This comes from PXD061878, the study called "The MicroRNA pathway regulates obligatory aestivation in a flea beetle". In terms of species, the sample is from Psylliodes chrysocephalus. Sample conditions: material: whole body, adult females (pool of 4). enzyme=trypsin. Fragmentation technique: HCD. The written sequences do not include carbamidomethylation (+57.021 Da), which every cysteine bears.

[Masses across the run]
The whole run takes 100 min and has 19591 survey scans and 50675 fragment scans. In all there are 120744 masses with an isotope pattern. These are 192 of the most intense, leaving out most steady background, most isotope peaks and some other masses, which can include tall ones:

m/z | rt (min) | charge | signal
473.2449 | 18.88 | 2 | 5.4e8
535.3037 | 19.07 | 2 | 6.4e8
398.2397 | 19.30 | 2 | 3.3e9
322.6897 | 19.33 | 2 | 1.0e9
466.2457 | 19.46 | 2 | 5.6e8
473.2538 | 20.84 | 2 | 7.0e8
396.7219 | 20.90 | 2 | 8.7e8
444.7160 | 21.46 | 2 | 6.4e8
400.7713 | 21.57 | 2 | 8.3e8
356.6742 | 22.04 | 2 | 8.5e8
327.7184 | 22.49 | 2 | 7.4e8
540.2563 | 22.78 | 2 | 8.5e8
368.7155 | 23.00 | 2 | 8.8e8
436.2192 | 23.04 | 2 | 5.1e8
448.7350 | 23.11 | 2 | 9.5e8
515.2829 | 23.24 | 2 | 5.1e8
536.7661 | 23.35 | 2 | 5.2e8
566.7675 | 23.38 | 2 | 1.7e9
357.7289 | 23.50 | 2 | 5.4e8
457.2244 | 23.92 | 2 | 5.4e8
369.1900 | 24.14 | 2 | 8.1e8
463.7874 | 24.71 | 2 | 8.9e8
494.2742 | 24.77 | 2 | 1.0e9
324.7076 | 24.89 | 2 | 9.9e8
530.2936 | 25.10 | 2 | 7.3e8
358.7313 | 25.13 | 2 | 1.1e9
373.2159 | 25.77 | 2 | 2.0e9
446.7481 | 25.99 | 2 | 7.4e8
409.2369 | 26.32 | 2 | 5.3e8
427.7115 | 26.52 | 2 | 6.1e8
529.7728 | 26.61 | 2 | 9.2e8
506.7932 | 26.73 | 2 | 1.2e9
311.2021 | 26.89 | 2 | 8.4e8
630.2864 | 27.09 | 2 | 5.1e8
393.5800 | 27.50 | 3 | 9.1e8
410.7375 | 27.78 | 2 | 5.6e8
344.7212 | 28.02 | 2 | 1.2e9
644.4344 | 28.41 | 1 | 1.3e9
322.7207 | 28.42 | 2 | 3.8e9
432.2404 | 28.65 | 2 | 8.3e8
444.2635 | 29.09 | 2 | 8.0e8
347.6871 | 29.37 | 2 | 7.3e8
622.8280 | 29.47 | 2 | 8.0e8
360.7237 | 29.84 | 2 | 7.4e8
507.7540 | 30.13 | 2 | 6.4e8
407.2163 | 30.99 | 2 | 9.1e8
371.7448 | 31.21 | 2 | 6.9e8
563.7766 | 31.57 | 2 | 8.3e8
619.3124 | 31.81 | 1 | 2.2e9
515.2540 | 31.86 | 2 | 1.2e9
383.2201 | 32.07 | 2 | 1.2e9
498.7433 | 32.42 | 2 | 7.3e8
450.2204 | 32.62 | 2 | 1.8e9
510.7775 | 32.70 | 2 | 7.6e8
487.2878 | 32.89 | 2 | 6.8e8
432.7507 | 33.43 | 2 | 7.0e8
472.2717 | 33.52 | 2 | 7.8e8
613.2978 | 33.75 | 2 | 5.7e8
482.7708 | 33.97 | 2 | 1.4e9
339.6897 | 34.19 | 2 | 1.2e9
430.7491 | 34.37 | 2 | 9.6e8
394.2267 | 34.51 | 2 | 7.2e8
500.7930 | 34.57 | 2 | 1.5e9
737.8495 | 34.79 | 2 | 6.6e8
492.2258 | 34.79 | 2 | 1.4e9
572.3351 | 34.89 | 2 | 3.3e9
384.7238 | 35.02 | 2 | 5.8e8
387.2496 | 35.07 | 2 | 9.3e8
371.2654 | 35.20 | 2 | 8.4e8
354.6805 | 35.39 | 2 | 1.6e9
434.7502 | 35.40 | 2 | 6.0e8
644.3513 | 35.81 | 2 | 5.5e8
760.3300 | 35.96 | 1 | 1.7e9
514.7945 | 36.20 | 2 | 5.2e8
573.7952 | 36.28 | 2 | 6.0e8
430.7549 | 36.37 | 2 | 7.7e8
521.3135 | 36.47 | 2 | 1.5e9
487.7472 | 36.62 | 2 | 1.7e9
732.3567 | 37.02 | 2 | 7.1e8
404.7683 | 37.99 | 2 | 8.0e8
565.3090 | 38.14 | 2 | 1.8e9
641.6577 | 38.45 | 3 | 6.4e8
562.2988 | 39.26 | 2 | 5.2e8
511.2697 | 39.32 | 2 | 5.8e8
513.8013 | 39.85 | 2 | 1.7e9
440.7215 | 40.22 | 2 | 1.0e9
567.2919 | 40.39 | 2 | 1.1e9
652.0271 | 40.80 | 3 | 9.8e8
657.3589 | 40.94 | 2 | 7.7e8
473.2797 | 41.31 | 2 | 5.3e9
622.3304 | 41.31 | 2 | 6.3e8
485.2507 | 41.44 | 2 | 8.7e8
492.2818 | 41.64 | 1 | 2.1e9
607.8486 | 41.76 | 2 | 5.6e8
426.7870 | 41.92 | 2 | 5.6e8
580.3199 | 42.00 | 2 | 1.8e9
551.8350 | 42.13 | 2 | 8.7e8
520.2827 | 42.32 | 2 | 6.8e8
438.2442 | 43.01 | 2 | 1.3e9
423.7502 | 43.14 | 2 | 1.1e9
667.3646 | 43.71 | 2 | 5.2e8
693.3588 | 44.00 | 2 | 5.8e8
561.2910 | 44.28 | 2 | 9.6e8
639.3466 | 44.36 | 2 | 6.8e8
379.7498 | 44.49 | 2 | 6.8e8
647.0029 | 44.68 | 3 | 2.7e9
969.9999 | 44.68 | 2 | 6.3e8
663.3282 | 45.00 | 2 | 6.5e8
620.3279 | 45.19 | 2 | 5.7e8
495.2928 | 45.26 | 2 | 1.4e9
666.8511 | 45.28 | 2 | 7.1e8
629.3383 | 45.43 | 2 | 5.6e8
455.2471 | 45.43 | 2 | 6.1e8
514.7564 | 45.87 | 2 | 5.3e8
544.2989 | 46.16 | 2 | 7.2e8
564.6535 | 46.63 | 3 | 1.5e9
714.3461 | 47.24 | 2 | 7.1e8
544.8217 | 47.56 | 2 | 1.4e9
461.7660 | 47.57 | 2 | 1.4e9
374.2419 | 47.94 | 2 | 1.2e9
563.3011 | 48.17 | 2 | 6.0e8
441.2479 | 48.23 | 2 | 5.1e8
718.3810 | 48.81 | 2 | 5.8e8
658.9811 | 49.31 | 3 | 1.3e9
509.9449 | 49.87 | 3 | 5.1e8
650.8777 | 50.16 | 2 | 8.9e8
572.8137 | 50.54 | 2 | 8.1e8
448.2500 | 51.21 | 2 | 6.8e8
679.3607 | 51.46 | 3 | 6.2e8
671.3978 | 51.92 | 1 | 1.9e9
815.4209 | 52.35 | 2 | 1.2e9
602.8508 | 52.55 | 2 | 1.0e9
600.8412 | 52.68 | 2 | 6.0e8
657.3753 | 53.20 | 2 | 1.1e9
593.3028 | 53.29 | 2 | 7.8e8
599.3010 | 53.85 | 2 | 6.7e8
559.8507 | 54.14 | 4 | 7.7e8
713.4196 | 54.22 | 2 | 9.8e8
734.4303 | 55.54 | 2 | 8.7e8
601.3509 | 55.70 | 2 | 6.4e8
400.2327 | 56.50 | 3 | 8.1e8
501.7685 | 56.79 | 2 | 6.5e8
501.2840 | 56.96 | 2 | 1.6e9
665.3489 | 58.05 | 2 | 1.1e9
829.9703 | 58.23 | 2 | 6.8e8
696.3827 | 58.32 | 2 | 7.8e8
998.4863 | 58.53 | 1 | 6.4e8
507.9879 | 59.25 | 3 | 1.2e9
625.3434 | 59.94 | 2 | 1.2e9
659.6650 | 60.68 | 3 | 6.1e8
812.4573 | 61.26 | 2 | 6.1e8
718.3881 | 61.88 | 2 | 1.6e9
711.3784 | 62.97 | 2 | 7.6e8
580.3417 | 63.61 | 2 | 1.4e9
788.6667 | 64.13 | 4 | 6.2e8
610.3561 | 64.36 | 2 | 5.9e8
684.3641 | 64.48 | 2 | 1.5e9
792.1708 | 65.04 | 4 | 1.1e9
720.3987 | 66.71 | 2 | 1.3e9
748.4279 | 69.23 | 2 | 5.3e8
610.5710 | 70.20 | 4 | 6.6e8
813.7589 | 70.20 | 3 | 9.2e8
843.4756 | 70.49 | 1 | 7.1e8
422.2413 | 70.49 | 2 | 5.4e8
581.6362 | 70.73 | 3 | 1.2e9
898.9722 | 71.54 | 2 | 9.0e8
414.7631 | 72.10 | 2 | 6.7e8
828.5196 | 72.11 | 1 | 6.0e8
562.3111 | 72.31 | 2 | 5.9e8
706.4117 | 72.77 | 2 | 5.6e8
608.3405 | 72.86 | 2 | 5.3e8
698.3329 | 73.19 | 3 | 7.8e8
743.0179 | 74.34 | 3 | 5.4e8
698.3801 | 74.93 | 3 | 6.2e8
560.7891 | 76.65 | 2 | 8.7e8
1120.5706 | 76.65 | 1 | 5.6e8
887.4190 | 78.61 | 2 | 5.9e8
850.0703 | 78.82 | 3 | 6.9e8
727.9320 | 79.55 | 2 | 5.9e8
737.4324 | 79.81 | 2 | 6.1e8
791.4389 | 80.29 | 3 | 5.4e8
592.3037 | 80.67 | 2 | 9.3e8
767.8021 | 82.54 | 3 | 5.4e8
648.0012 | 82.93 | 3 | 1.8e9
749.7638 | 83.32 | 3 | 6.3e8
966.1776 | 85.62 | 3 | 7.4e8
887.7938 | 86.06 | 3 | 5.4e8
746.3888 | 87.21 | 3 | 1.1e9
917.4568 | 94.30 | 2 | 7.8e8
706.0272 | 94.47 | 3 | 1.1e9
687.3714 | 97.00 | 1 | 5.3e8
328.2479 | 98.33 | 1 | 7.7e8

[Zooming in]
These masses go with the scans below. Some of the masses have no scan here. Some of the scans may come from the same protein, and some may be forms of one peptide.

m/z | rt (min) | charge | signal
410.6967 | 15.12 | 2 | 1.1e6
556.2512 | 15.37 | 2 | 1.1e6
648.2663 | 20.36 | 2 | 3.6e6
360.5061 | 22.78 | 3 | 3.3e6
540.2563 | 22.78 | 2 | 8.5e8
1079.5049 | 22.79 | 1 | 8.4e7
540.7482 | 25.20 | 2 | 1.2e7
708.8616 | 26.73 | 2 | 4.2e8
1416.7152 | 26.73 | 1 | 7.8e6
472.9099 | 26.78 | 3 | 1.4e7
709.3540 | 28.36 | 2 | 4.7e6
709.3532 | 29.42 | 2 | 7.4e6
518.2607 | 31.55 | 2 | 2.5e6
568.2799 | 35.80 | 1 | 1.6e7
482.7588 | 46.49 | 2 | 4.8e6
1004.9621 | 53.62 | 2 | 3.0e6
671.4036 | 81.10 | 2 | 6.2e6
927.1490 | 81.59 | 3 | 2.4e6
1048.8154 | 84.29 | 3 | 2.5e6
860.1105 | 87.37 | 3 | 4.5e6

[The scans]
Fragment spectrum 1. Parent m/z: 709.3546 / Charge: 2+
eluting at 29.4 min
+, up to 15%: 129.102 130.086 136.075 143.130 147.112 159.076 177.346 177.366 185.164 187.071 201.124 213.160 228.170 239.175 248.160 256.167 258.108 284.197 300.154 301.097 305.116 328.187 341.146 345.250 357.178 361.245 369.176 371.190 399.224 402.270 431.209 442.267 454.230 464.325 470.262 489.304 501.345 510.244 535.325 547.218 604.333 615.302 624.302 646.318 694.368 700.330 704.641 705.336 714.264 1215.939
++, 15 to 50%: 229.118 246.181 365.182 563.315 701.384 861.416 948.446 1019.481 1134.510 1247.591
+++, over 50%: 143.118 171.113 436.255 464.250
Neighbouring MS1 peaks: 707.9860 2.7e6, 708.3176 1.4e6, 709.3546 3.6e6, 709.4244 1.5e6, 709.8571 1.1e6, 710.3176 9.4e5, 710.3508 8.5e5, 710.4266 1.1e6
Hits:
- AVLDASCPN(+0.98)QITK: confident
Source protein: Uncharacterized protein (PSYICH_LOCUS2983, A0A9P0CMK9)
Labelled peaks: 171.113 (b2), 143.118 (a2), 701.384 (y6), 1134.510 (y10), 948.446 (y8), 1019.481 (y9), 861.416 (y7), 1247.591 (y11), 229.118 (int. LD), 248.160 (y2), 399.224 (b4), 147.112 (y1), 300.154 (int. LDA), 129.102 (y1-H2O), 489.304 (y4), 361.245 (y3), 284.197 (b3), 470.262 (b5), 201.124 (int. LD-CO), 341.146 (int. PN(+0.98)Q), 624.302 (y11++), 357.178 (int. N(+0.98)QI), 130.086 (y1-NH3), 442.267 (a5), 615.302 (y11-H2O++), 431.209 (y7++), 454.230 (int. PN(+0.98)QI), 187.071 (int. DA), 510.244 (y9++), 604.333 (y5), 213.160 (int. VL), 159.076 (int. AS), 328.187 (int. VLD), 185.164 (int. VL-CO)

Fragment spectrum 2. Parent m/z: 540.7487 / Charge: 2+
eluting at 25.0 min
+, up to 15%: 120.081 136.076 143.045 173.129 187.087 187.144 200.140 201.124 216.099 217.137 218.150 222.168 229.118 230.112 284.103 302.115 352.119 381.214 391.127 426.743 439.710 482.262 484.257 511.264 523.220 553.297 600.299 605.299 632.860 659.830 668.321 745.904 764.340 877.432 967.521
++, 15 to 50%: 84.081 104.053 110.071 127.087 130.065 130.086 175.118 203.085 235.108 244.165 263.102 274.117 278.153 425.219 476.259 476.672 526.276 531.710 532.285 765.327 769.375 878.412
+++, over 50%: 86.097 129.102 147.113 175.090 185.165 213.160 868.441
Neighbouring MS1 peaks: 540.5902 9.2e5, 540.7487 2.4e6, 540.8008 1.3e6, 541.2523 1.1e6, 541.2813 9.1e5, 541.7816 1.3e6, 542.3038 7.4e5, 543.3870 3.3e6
Hits:
- AMICQ(+0.98)TMPK: confident
Source protein: Uncharacterized protein (PSYICH_LOCUS2983, A0A9P0CMK9)
Labelled peaks: 86.097 (immonium L/I), 175.090 (a2), 147.113 (y1), 129.102 (y1-H2O), 203.085 (b2), 244.165 (y2), 84.081 (immonium K-NH3), 765.327 (y6), 104.053 (immonium M), 878.412 (y7), 130.086 (y1-NH3), 391.127 (int. CQ(+0.98)T), 605.299 (y5), 439.710 (y7++)

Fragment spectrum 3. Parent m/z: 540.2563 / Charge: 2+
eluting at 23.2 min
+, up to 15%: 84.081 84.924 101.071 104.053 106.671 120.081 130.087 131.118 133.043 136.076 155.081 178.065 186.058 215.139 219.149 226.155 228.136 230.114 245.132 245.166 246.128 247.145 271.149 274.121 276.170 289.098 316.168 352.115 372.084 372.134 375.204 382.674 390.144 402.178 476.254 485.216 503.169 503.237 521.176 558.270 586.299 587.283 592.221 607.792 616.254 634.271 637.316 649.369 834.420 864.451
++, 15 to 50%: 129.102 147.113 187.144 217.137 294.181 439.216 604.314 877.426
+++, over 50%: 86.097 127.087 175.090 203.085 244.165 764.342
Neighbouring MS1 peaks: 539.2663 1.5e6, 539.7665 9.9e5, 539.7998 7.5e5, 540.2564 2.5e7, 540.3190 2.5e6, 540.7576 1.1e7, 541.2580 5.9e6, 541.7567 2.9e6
Compared with scan 2, this peptide measures about 0.98 Da lighter. Shared peaks include scan 2's b2, y1 and y2. Shifted by that mass, divided by the ion's charge: scan 2's y5 to 604.314, y6 to 764.342, y7 to 877.426, y7++ to 439.216.
Hits:
- AMICQTMPK: confident
Source protein: Uncharacterized protein (PSYICH_LOCUS2983, A0A9P0CMK9)
Labelled peaks: 175.090 (a2), 203.085 (b2), 764.342 (y6), 86.097 (immonium L/I), 244.165 (y2), 877.426 (y7), 439.216 (y7++), 217.137 (int. MI-CO), 129.102 (y1-H2O), 147.113 (y1), 604.314 (y5), 274.121 (int. IC), 390.144 (int. CQT), 372.134 (int. CQT-H2O), 375.204 (y3), 104.053 (immonium M), 289.098 (int. CQ), 476.254 (y4), 226.155 (y2-H2O), 84.081 (immonium K-NH3), 316.168 (b3), 245.132 (int. MI), 382.674 (y6++), 586.299 (y5-H2O), 587.283 (y5-NH3), 130.087 (y1-NH3), 133.043 (immonium C(cam)), 402.178 (int. ICQ), 246.128 (int. IC-CO), 101.071 (immonium Q), 230.114 (y4-NH3++)

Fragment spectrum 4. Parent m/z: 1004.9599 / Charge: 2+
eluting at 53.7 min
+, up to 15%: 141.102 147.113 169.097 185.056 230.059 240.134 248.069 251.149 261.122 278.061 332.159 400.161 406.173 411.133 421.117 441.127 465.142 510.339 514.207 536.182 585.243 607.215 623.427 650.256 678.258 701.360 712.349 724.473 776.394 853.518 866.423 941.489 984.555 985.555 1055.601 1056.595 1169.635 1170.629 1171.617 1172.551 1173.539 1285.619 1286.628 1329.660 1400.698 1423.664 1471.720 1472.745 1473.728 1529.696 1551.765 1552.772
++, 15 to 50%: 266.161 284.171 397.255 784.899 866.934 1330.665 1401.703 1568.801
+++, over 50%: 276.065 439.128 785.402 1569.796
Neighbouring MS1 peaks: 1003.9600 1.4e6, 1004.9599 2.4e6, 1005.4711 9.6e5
Hits: unidentified

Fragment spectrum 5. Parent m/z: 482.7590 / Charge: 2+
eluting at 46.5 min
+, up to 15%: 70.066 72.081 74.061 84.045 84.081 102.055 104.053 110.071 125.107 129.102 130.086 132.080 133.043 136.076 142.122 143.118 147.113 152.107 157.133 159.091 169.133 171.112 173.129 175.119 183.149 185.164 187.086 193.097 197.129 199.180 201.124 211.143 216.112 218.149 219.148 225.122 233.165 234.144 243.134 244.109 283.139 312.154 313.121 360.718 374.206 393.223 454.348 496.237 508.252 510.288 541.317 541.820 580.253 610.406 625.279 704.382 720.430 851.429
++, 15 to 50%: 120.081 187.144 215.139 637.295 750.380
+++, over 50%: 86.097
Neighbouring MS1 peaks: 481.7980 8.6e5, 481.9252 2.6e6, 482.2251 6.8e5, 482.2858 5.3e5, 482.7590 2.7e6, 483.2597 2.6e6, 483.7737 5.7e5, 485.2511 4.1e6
Hits:
- LTLEDFAR: confident
Source protein: Uncharacterized protein (PSYICH_LOCUS8736, A0A9P0GG16)
Labelled peaks: 86.097 (immonium L/I), 187.144 (a2), 120.081 (immonium F), 215.139 (b2), 750.380 (y6), 637.295 (y5), 508.252 (y4), 197.129 (b2-H2O), 175.119 (y1), 393.223 (y3), 851.429 (y7), 102.055 (immonium E), 74.061 (immonium T), 243.134 (int. LE), 225.122 (int. LE-H2O), 84.045 (immonium E-H2O)

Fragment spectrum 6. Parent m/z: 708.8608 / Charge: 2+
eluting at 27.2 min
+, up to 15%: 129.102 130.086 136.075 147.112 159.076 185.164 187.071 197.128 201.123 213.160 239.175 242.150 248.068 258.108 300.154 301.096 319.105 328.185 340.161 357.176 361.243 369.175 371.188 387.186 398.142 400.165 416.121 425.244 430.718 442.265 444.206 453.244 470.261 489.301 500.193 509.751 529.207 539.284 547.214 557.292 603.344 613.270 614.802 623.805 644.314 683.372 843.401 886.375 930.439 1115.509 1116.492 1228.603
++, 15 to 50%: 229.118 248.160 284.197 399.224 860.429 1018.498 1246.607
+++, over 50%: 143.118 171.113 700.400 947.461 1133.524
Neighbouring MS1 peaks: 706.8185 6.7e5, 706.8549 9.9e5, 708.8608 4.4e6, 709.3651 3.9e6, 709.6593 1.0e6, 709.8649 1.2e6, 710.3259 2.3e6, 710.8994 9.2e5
Compared with scan 1, the neutral mass is about 0.99 Da lighter. Shared peaks include that scan's b2, b3, b4, b5, y1, y2, y3 and y4. Shifted by that mass, divided by the ion's charge: scan 1's y5 to 603.344, y6 to 700.400, y7 to 860.429, y7++ to 430.718, y8 to 947.461.
Hits:
- AVLDASCPNQITK: confident
Source protein: Uncharacterized protein (PSYICH_LOCUS2983, A0A9P0CMK9)
Labelled peaks: 171.113 (b2), 700.400 (y6), 143.118 (a2), 947.461 (y8), 1133.524 (y10), 1018.498 (y9), 860.429 (y7), 1246.607 (y11), 229.118 (int. LD), 248.160 (y2), 284.197 (b3), 399.224 (b4), 300.154 (int. LDA), 147.112 (y1), 340.161 (int. PNQ), 361.243 (y3), 201.123 (int. LD-CO), 470.261 (b5), 430.718 (y7++), 129.102 (y1-H2O), 453.244 (int. PNQI), 387.186 (int. LDAS), 623.805 (y11++), 442.265 (a5), 843.401 (y7-NH3), 489.301 (y4), 328.185 (int. VLD), 185.164 (int. VL-CO), 130.086 (y1-NH3), 213.160 (int. VL), 187.071 (int. DA), 301.096 (int. ASC-H2O), 509.751 (y9++), 683.372 (y6-NH3), 159.076 (int. AS), 1115.509 (y10-H2O), 539.284 (b6-H2O), 930.439 (y8-NH3), 614.802 (y11-H2O++), 1116.492 (y10-NH3), 248.068 (int. SC), 603.344 (y5), 1228.603 (y11-H2O), 242.150 (int. QI), 557.292 (b6), 319.105 (int. ASC), 500.193 (int. CPNQ)

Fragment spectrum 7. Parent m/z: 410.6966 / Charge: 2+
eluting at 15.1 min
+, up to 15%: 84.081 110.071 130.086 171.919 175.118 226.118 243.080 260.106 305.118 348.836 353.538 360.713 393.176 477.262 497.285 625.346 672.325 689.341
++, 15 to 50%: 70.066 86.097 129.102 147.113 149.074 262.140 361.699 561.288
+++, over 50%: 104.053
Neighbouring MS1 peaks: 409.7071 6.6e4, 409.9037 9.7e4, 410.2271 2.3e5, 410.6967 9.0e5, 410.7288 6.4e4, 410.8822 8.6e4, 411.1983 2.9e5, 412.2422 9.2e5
Hits:
- MQDAIDK: fairly confident
Source protein: Uncharacterized protein (PSYICH_LOCUS2983, A0A9P0CMK9)
Labelled peaks: 104.053 (immonium M), 86.097 (immonium L/I), 262.140 (y2), 561.288 (y5), 129.102 (y1-H2O), 147.113 (y1), 260.106 (b2), 84.081 (immonium K-NH3), 672.325 (y6-NH3), 130.086 (y1-NH3), 689.341 (y6), 243.080 (b2-NH3)

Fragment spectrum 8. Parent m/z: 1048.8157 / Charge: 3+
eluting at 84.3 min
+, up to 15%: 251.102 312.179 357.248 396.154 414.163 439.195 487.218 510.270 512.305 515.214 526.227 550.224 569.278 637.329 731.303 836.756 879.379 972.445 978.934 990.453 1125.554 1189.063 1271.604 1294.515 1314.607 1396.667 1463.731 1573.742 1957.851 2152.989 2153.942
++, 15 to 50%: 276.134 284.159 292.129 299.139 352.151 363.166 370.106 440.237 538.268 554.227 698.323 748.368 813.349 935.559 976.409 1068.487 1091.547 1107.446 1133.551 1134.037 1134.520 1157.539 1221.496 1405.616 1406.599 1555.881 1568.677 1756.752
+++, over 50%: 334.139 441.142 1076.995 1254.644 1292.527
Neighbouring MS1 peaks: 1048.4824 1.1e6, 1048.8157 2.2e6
Hits:
- TSYYSFQLPVSLGMYLANMYDEEQHR picked at isotope +2: confident
Source protein: Farnesyl pyrophosphate synthase (PSYICH_LOCUS1910, A0A9P0G788)
Labelled peaks: 1076.995 (y18++), 334.139 (b3-H2O), 1292.527 (y10), 1221.496 (y9), 1405.616 (y11), 976.409 (y7), 1756.752 (y14), 352.151 (b3), 1568.677 (y12), 698.323 (y5), 1133.551 (y19++), 276.134 (y4-H2O++), 554.227 (y8++), 813.349 (y6), 363.166 (int. SFQ), 1068.487 (y18-NH3++), 1107.446 (y8), 284.159 (int. PVS), 440.237 (y3), 978.934 (y16++), 312.179 (y2), 1189.063 (y20-NH3++), 2152.989 (y18), 414.163 (int. SYY), 569.278 (y4), 526.227 (int. YSFQ), 487.218 (a4), 251.102 (int. SY), 396.154 (int. SYY-H2O), 515.214 (b4), 972.445 (b8-H2O), 1314.607 (y22++), 731.303 (b6-H2O), 990.453 (b8)

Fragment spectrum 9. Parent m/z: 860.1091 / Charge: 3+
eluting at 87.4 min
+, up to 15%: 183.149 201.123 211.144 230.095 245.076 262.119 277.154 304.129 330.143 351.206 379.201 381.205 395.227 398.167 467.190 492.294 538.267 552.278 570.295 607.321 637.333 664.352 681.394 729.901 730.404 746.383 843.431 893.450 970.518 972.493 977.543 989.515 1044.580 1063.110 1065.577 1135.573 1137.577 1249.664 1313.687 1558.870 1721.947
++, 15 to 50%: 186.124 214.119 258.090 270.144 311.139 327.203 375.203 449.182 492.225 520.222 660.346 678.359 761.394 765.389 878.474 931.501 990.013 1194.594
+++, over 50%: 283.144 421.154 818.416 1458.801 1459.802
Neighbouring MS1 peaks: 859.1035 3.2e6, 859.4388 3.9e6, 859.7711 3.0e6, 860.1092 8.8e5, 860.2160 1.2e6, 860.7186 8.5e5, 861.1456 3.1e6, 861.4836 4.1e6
Hits:
- YFSSLPCYVPILELFHDVTFK picked at isotope +3: fairly confident
Source protein: Farnesyl pyrophosphate synthase (PSYICH_LOCUS1910, A0A9P0G788)
Labelled peaks: 1459.802 (y12 M+1), 283.144 (a2), 1458.801 (y12), 990.013 (y16++ M+1), 311.139 (b2), 467.190 (b4-H2O), 730.404 (y12++ M+1), 746.383 (y6), 989.515 (y16++), 893.450 (y7), 398.167 (b3), 395.227 (y3), 277.154 (y2-NH3), 729.901 (y12++), 1135.573 (y9)

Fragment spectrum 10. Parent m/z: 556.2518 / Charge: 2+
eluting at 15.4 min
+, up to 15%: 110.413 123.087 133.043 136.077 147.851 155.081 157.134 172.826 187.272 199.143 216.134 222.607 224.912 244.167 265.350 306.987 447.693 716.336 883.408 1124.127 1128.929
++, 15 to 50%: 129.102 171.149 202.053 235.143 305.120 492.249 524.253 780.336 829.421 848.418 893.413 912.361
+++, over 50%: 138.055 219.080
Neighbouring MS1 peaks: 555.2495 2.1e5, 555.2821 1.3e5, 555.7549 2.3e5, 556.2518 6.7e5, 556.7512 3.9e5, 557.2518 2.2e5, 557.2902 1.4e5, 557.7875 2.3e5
Hits:
- AM(+15.99)ICQTM(+15.99)PK: confident
Source protein: Uncharacterized protein (PSYICH_LOCUS2983, A0A9P0CMK9)
Labelled peaks: 219.080 (b2), 129.102 (y1-H2O), 780.336 (y6), 893.413 (y7), 829.421 (y7-CH4SO), 492.249 (y4), 524.253 (p-CH4SO++), 244.167 (y2), 155.081 (b2-CH4SO), 716.336 (y6-CH4SO), 133.043 (immonium C(cam))

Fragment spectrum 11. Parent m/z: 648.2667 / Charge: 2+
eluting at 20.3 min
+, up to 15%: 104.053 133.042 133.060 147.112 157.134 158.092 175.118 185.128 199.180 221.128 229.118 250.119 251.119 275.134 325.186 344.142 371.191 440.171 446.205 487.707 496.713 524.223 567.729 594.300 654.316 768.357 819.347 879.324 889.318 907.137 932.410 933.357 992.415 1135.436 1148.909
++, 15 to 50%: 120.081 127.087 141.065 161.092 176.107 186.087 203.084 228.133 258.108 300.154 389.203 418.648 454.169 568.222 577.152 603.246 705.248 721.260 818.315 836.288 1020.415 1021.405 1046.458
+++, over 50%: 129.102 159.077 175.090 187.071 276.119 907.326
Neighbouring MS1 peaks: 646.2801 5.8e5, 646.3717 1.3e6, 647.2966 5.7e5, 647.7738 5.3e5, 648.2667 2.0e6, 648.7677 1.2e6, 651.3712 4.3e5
Hits:
- AMKDDCDALN(+0.98)AA: confident
Source protein: Uncharacterized protein (PSYICH_LOCUS2983, A0A9P0CMK9)
Labelled peaks: 907.326 (b8), 175.090 (a2), 276.119 (y3), 1020.415 (b9), 161.092 (y2), 454.169 (b8++), 836.288 (b7), 300.154 (int. DAL), 258.108 (y3-H2O), 418.648 (b7++), 568.222 (b10++), 203.084 (b2), 721.260 (b6), 389.203 (y4), 446.205 (b4), 104.053 (immonium M), 1135.436 (b10), 371.191 (y4-H2O), 889.318 (b8-H2O), 992.415 (a9), 133.042 (immonium C(cam))

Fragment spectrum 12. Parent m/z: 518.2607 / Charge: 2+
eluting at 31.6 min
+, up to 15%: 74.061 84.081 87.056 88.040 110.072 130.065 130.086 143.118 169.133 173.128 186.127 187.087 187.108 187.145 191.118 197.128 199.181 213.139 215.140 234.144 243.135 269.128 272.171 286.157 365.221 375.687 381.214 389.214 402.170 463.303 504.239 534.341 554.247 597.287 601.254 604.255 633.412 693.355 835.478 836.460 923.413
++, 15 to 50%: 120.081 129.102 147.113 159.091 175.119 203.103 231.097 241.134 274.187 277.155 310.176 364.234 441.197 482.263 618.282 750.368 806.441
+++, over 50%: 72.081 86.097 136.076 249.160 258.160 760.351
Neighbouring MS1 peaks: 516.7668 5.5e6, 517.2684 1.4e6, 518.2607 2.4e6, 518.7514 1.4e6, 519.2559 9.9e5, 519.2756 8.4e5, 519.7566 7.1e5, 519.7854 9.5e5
Hits:
- WVPVEDYK: fairly confident
Source protein: Uncharacterized protein (PSYICH_LOCUS8736, A0A9P0GG16)
Labelled peaks: 136.076 (immonium Y), 258.160 (a2), 72.081 (immonium V), 750.368 (y6), 129.102 (y1-H2O), 159.091 (immonium W), 147.113 (y1), 310.176 (y2), 441.197 (int. PVED), 375.687 (y6++), 84.081 (immonium K-NH3), 130.086 (y1-NH3), 286.157 (b2), 554.247 (y4), 88.040 (immonium D)
Apparently also in the isolation window: LYYDTFSK, charge 2, m/z 518.75; its peaks: 234.144 (y2), 277.155 (b2), 381.214 (y3), 482.263 (y4), 597.287 (y5), 760.351 (y6), 923.413 (y7)

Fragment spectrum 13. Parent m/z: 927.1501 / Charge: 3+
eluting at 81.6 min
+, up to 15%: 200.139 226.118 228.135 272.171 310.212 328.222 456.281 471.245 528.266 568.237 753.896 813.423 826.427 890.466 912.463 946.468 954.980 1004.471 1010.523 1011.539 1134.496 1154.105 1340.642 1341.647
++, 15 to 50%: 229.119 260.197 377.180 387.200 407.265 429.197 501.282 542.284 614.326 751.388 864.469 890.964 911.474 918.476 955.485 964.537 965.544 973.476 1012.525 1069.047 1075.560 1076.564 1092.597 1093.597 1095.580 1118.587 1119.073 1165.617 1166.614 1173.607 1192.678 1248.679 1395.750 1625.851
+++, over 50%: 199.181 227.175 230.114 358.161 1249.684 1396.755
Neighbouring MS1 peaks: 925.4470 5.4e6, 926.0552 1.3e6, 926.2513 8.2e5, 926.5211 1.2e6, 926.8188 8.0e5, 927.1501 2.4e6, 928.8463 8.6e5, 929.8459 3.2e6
Hits:
- IDELAVN(+0.98)IEGAGTNTIAMVLHNLPDR picked at isotope +2: fairly confident
Source protein: Uncharacterized protein (PSYICH_LOCUS8736, A0A9P0GG16)
Labelled peaks: 230.114 (int. AGT), 358.161 (b3), 429.197 (int. DELA), 1069.047 (y20++), 955.485 (y18++ M+1), 387.200 (y3), 890.964 (y17++ M+1), 1166.614 (y10 M+1), 751.388 (y6), 1076.564 (y9-H2O), 1165.617 (y10), 229.119 (b2), 864.469 (y7), 1118.587 (y21++), 614.326 (y5), 542.284 (b5), 890.466 (y17++), 1011.539 (y19++), 1154.105 (y22++), 946.468 (y18-NH3++), 954.980 (y18++), 471.245 (b4), 826.427 (y15++)

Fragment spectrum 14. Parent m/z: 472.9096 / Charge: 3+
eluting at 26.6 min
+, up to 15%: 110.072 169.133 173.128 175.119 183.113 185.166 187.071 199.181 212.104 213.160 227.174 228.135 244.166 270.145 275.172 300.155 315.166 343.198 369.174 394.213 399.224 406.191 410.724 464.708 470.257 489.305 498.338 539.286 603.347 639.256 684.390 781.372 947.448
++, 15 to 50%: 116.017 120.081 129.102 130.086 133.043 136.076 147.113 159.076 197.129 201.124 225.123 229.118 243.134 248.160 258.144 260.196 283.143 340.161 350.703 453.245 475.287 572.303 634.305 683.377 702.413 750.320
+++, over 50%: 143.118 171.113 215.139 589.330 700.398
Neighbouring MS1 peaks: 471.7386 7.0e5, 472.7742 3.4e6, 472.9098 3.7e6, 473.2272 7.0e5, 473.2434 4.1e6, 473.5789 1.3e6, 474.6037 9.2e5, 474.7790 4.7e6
The same neutral mass as scan 6, in a different charge state. Recurring here: scan 6's b2, b4, b5, y1, y2, y4, y5 and y6.
Hits:
- AVLDASCPNQITK: confident
Source protein: Uncharacterized protein (PSYICH_LOCUS2983, A0A9P0CMK9)
Labelled peaks: 143.118 (a2), 700.398 (y6), 171.113 (b2), 133.043 (immonium C(cam)), 147.113 (y1), 340.161 (int. PNQ), 350.703 (y6++), 129.102 (y1-H2O), 248.160 (y2), 683.377 (y6-NH3), 130.086 (y1-NH3), 453.245 (int. PNQI), 300.155 (int. LDA), 603.347 (y5), 539.286 (b6-H2O), 399.224 (b4), 343.198 (int. QIT), 470.257 (b5), 489.305 (y4)

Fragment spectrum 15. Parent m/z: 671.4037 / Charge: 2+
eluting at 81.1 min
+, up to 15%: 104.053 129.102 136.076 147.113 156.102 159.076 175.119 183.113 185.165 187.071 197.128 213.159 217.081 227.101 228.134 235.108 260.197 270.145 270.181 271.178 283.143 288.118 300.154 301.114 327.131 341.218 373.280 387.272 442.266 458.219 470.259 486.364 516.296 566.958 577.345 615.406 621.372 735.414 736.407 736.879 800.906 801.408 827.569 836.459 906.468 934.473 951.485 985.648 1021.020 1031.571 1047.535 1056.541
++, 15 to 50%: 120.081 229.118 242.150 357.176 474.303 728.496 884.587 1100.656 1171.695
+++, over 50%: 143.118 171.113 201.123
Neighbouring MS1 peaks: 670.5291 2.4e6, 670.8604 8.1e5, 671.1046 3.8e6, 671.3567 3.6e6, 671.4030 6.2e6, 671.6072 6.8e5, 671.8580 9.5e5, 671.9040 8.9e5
Hits:
- GIADTGVLELLLK: confident
Source protein: Uncharacterized protein (PSYICH_LOCUS8736, A0A9P0GG16)
Labelled peaks: 143.118 (a2), 171.113 (b2), 242.150 (b3), 357.176 (b4), 1171.695 (y11), 884.587 (y8), 728.496 (y6), 1100.656 (y10), 147.113 (y1), 615.406 (y5), 300.154 (int. IAD), 260.197 (y2), 486.364 (y4), 129.102 (y1-H2O), 270.181 (int. GVL), 373.280 (y3), 185.165 (int. VL-CO), 187.071 (int. AD), 217.081 (int. DT), 288.118 (int. ADT), 577.345 (y11-H2O++), 827.569 (y7), 213.159 (int. VL), 458.219 (b5), 159.076 (int. TG)

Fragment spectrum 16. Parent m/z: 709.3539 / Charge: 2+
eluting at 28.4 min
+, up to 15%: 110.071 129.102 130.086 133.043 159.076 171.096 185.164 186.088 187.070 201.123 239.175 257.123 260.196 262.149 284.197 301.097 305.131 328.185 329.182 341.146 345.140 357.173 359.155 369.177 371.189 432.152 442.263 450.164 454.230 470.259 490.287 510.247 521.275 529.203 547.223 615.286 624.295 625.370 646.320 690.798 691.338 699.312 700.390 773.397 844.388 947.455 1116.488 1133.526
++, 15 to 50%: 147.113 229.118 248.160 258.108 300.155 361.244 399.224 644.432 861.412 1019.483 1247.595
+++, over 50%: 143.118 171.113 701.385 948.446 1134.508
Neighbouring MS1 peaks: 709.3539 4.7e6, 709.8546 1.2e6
Same precursor as scan 1. A modification may sit on another residue here, which would move the fragments between the two sites. Shared peaks include that scan's y6, y7, y8, y9, y9++, y10, y11 and y11++.
Hits:
- AVLDASCPNQ(+0.98)ITK: fairly confident
- AVLDASCPN(+0.98)QITK: doubtful
Localization is not certain.
Source protein: Uncharacterized protein (PSYICH_LOCUS2983, A0A9P0CMK9)
Labelled peaks, assuming the first: 171.113 (b2), 143.118 (a2), 701.385 (y6), 1134.508 (y10), 948.446 (y8), 1019.483 (y9), 229.118 (int. LD), 1247.595 (y11), 861.412 (y7), 248.160 (y2), 399.224 (b4), 361.244 (y3), 147.113 (y1), 300.155 (int. LDA), 284.197 (b3), 129.102 (y1-H2O), 341.146 (int. PNQ(+0.98)), 454.230 (int. PNQ(+0.98)I), 201.123 (int. LD-CO), 699.312 (b7-H2O), 328.185 (int. VLD), 470.259 (b5), 624.295 (y11++), 130.086 (y1-NH3), 442.263 (a5), 159.076 (int. AS), 133.043 (immonium C(cam)), 187.070 (int. DA), 510.247 (y9++), 490.287 (y4), 844.388 (y7-NH3)

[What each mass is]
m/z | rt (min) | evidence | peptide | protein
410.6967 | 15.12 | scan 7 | MQDAIDK | Uncharacterized protein (A0A9P0CMK9)
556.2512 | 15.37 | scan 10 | AM(+15.99)ICQTM(+15.99)PK | Uncharacterized protein (A0A9P0CMK9)
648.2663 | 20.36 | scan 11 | AMKDDCDALN(+0.98)AA | Uncharacterized protein (A0A9P0CMK9)
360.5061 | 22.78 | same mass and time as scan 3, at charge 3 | AMICQTMPK | Uncharacterized protein (A0A9P0CMK9)
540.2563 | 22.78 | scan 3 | AMICQTMPK | Uncharacterized protein (A0A9P0CMK9)
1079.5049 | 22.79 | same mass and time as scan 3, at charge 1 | AMICQTMPK | Uncharacterized protein (A0A9P0CMK9)
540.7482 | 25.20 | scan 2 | AMICQ(+0.98)TMPK | Uncharacterized protein (A0A9P0CMK9)
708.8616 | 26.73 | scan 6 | AVLDASCPNQITK | Uncharacterized protein (A0A9P0CMK9)
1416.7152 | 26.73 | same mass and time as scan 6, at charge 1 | AVLDASCPNQITK | Uncharacterized protein (A0A9P0CMK9)
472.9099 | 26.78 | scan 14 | AVLDASCPNQITK | Uncharacterized protein (A0A9P0CMK9)
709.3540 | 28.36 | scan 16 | AVLDASCPNQ(+0.98)ITK (site uncertain) | Uncharacterized protein (A0A9P0CMK9)
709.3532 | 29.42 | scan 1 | AVLDASCPN(+0.98)QITK | Uncharacterized protein (A0A9P0CMK9)
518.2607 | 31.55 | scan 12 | WVPVEDYK | Uncharacterized protein (A0A9P0GG16)
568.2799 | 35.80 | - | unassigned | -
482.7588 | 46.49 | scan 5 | LTLEDFAR | Uncharacterized protein (A0A9P0GG16)
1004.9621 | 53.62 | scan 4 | unassigned | -
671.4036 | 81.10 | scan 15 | GIADTGVLELLLK | Uncharacterized protein (A0A9P0GG16)
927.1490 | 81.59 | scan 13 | IDELAVN(+0.98)IEGAGTNTIAMVLHNLPDR picked at isotope +2 | Uncharacterized protein (A0A9P0GG16)
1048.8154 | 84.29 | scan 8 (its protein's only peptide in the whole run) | TSYYSFQLPVSLGMYLANMYDEEQHR picked at isotope +2 | Farnesyl pyrophosphate synthase (A0A9P0G788) (rests on one peptide)
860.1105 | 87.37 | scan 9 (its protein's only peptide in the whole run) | YFSSLPCYVPILELFHDVTFK picked at isotope +3 | Farnesyl pyrophosphate synthase (A0A9P0G788) (rests on one peptide)

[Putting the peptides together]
- Scans 1, 2, 3, 6, 7, 10, 11, 14 and 16: 4 peptides of Uncharacterized protein (PSYICH_LOCUS2983, A0A9P0CMK9). These scans cover residues 179-187, 194-206 and 212-230 of its 230 residues.
- Scans 5, 12, 13 and 15: 4 peptides of Uncharacterized protein (PSYICH_LOCUS8736, A0A9P0GG16). These scans cover residues 82-107, 144-151, 178-190 and 470-477 of its 665 residues.
- Scans 8 and 9: 2 peptides of Farnesyl pyrophosphate synthase (PSYICH_LOCUS1910, A0A9P0G788). These scans cover residues 226-246 and 281-306 of its 433 residues.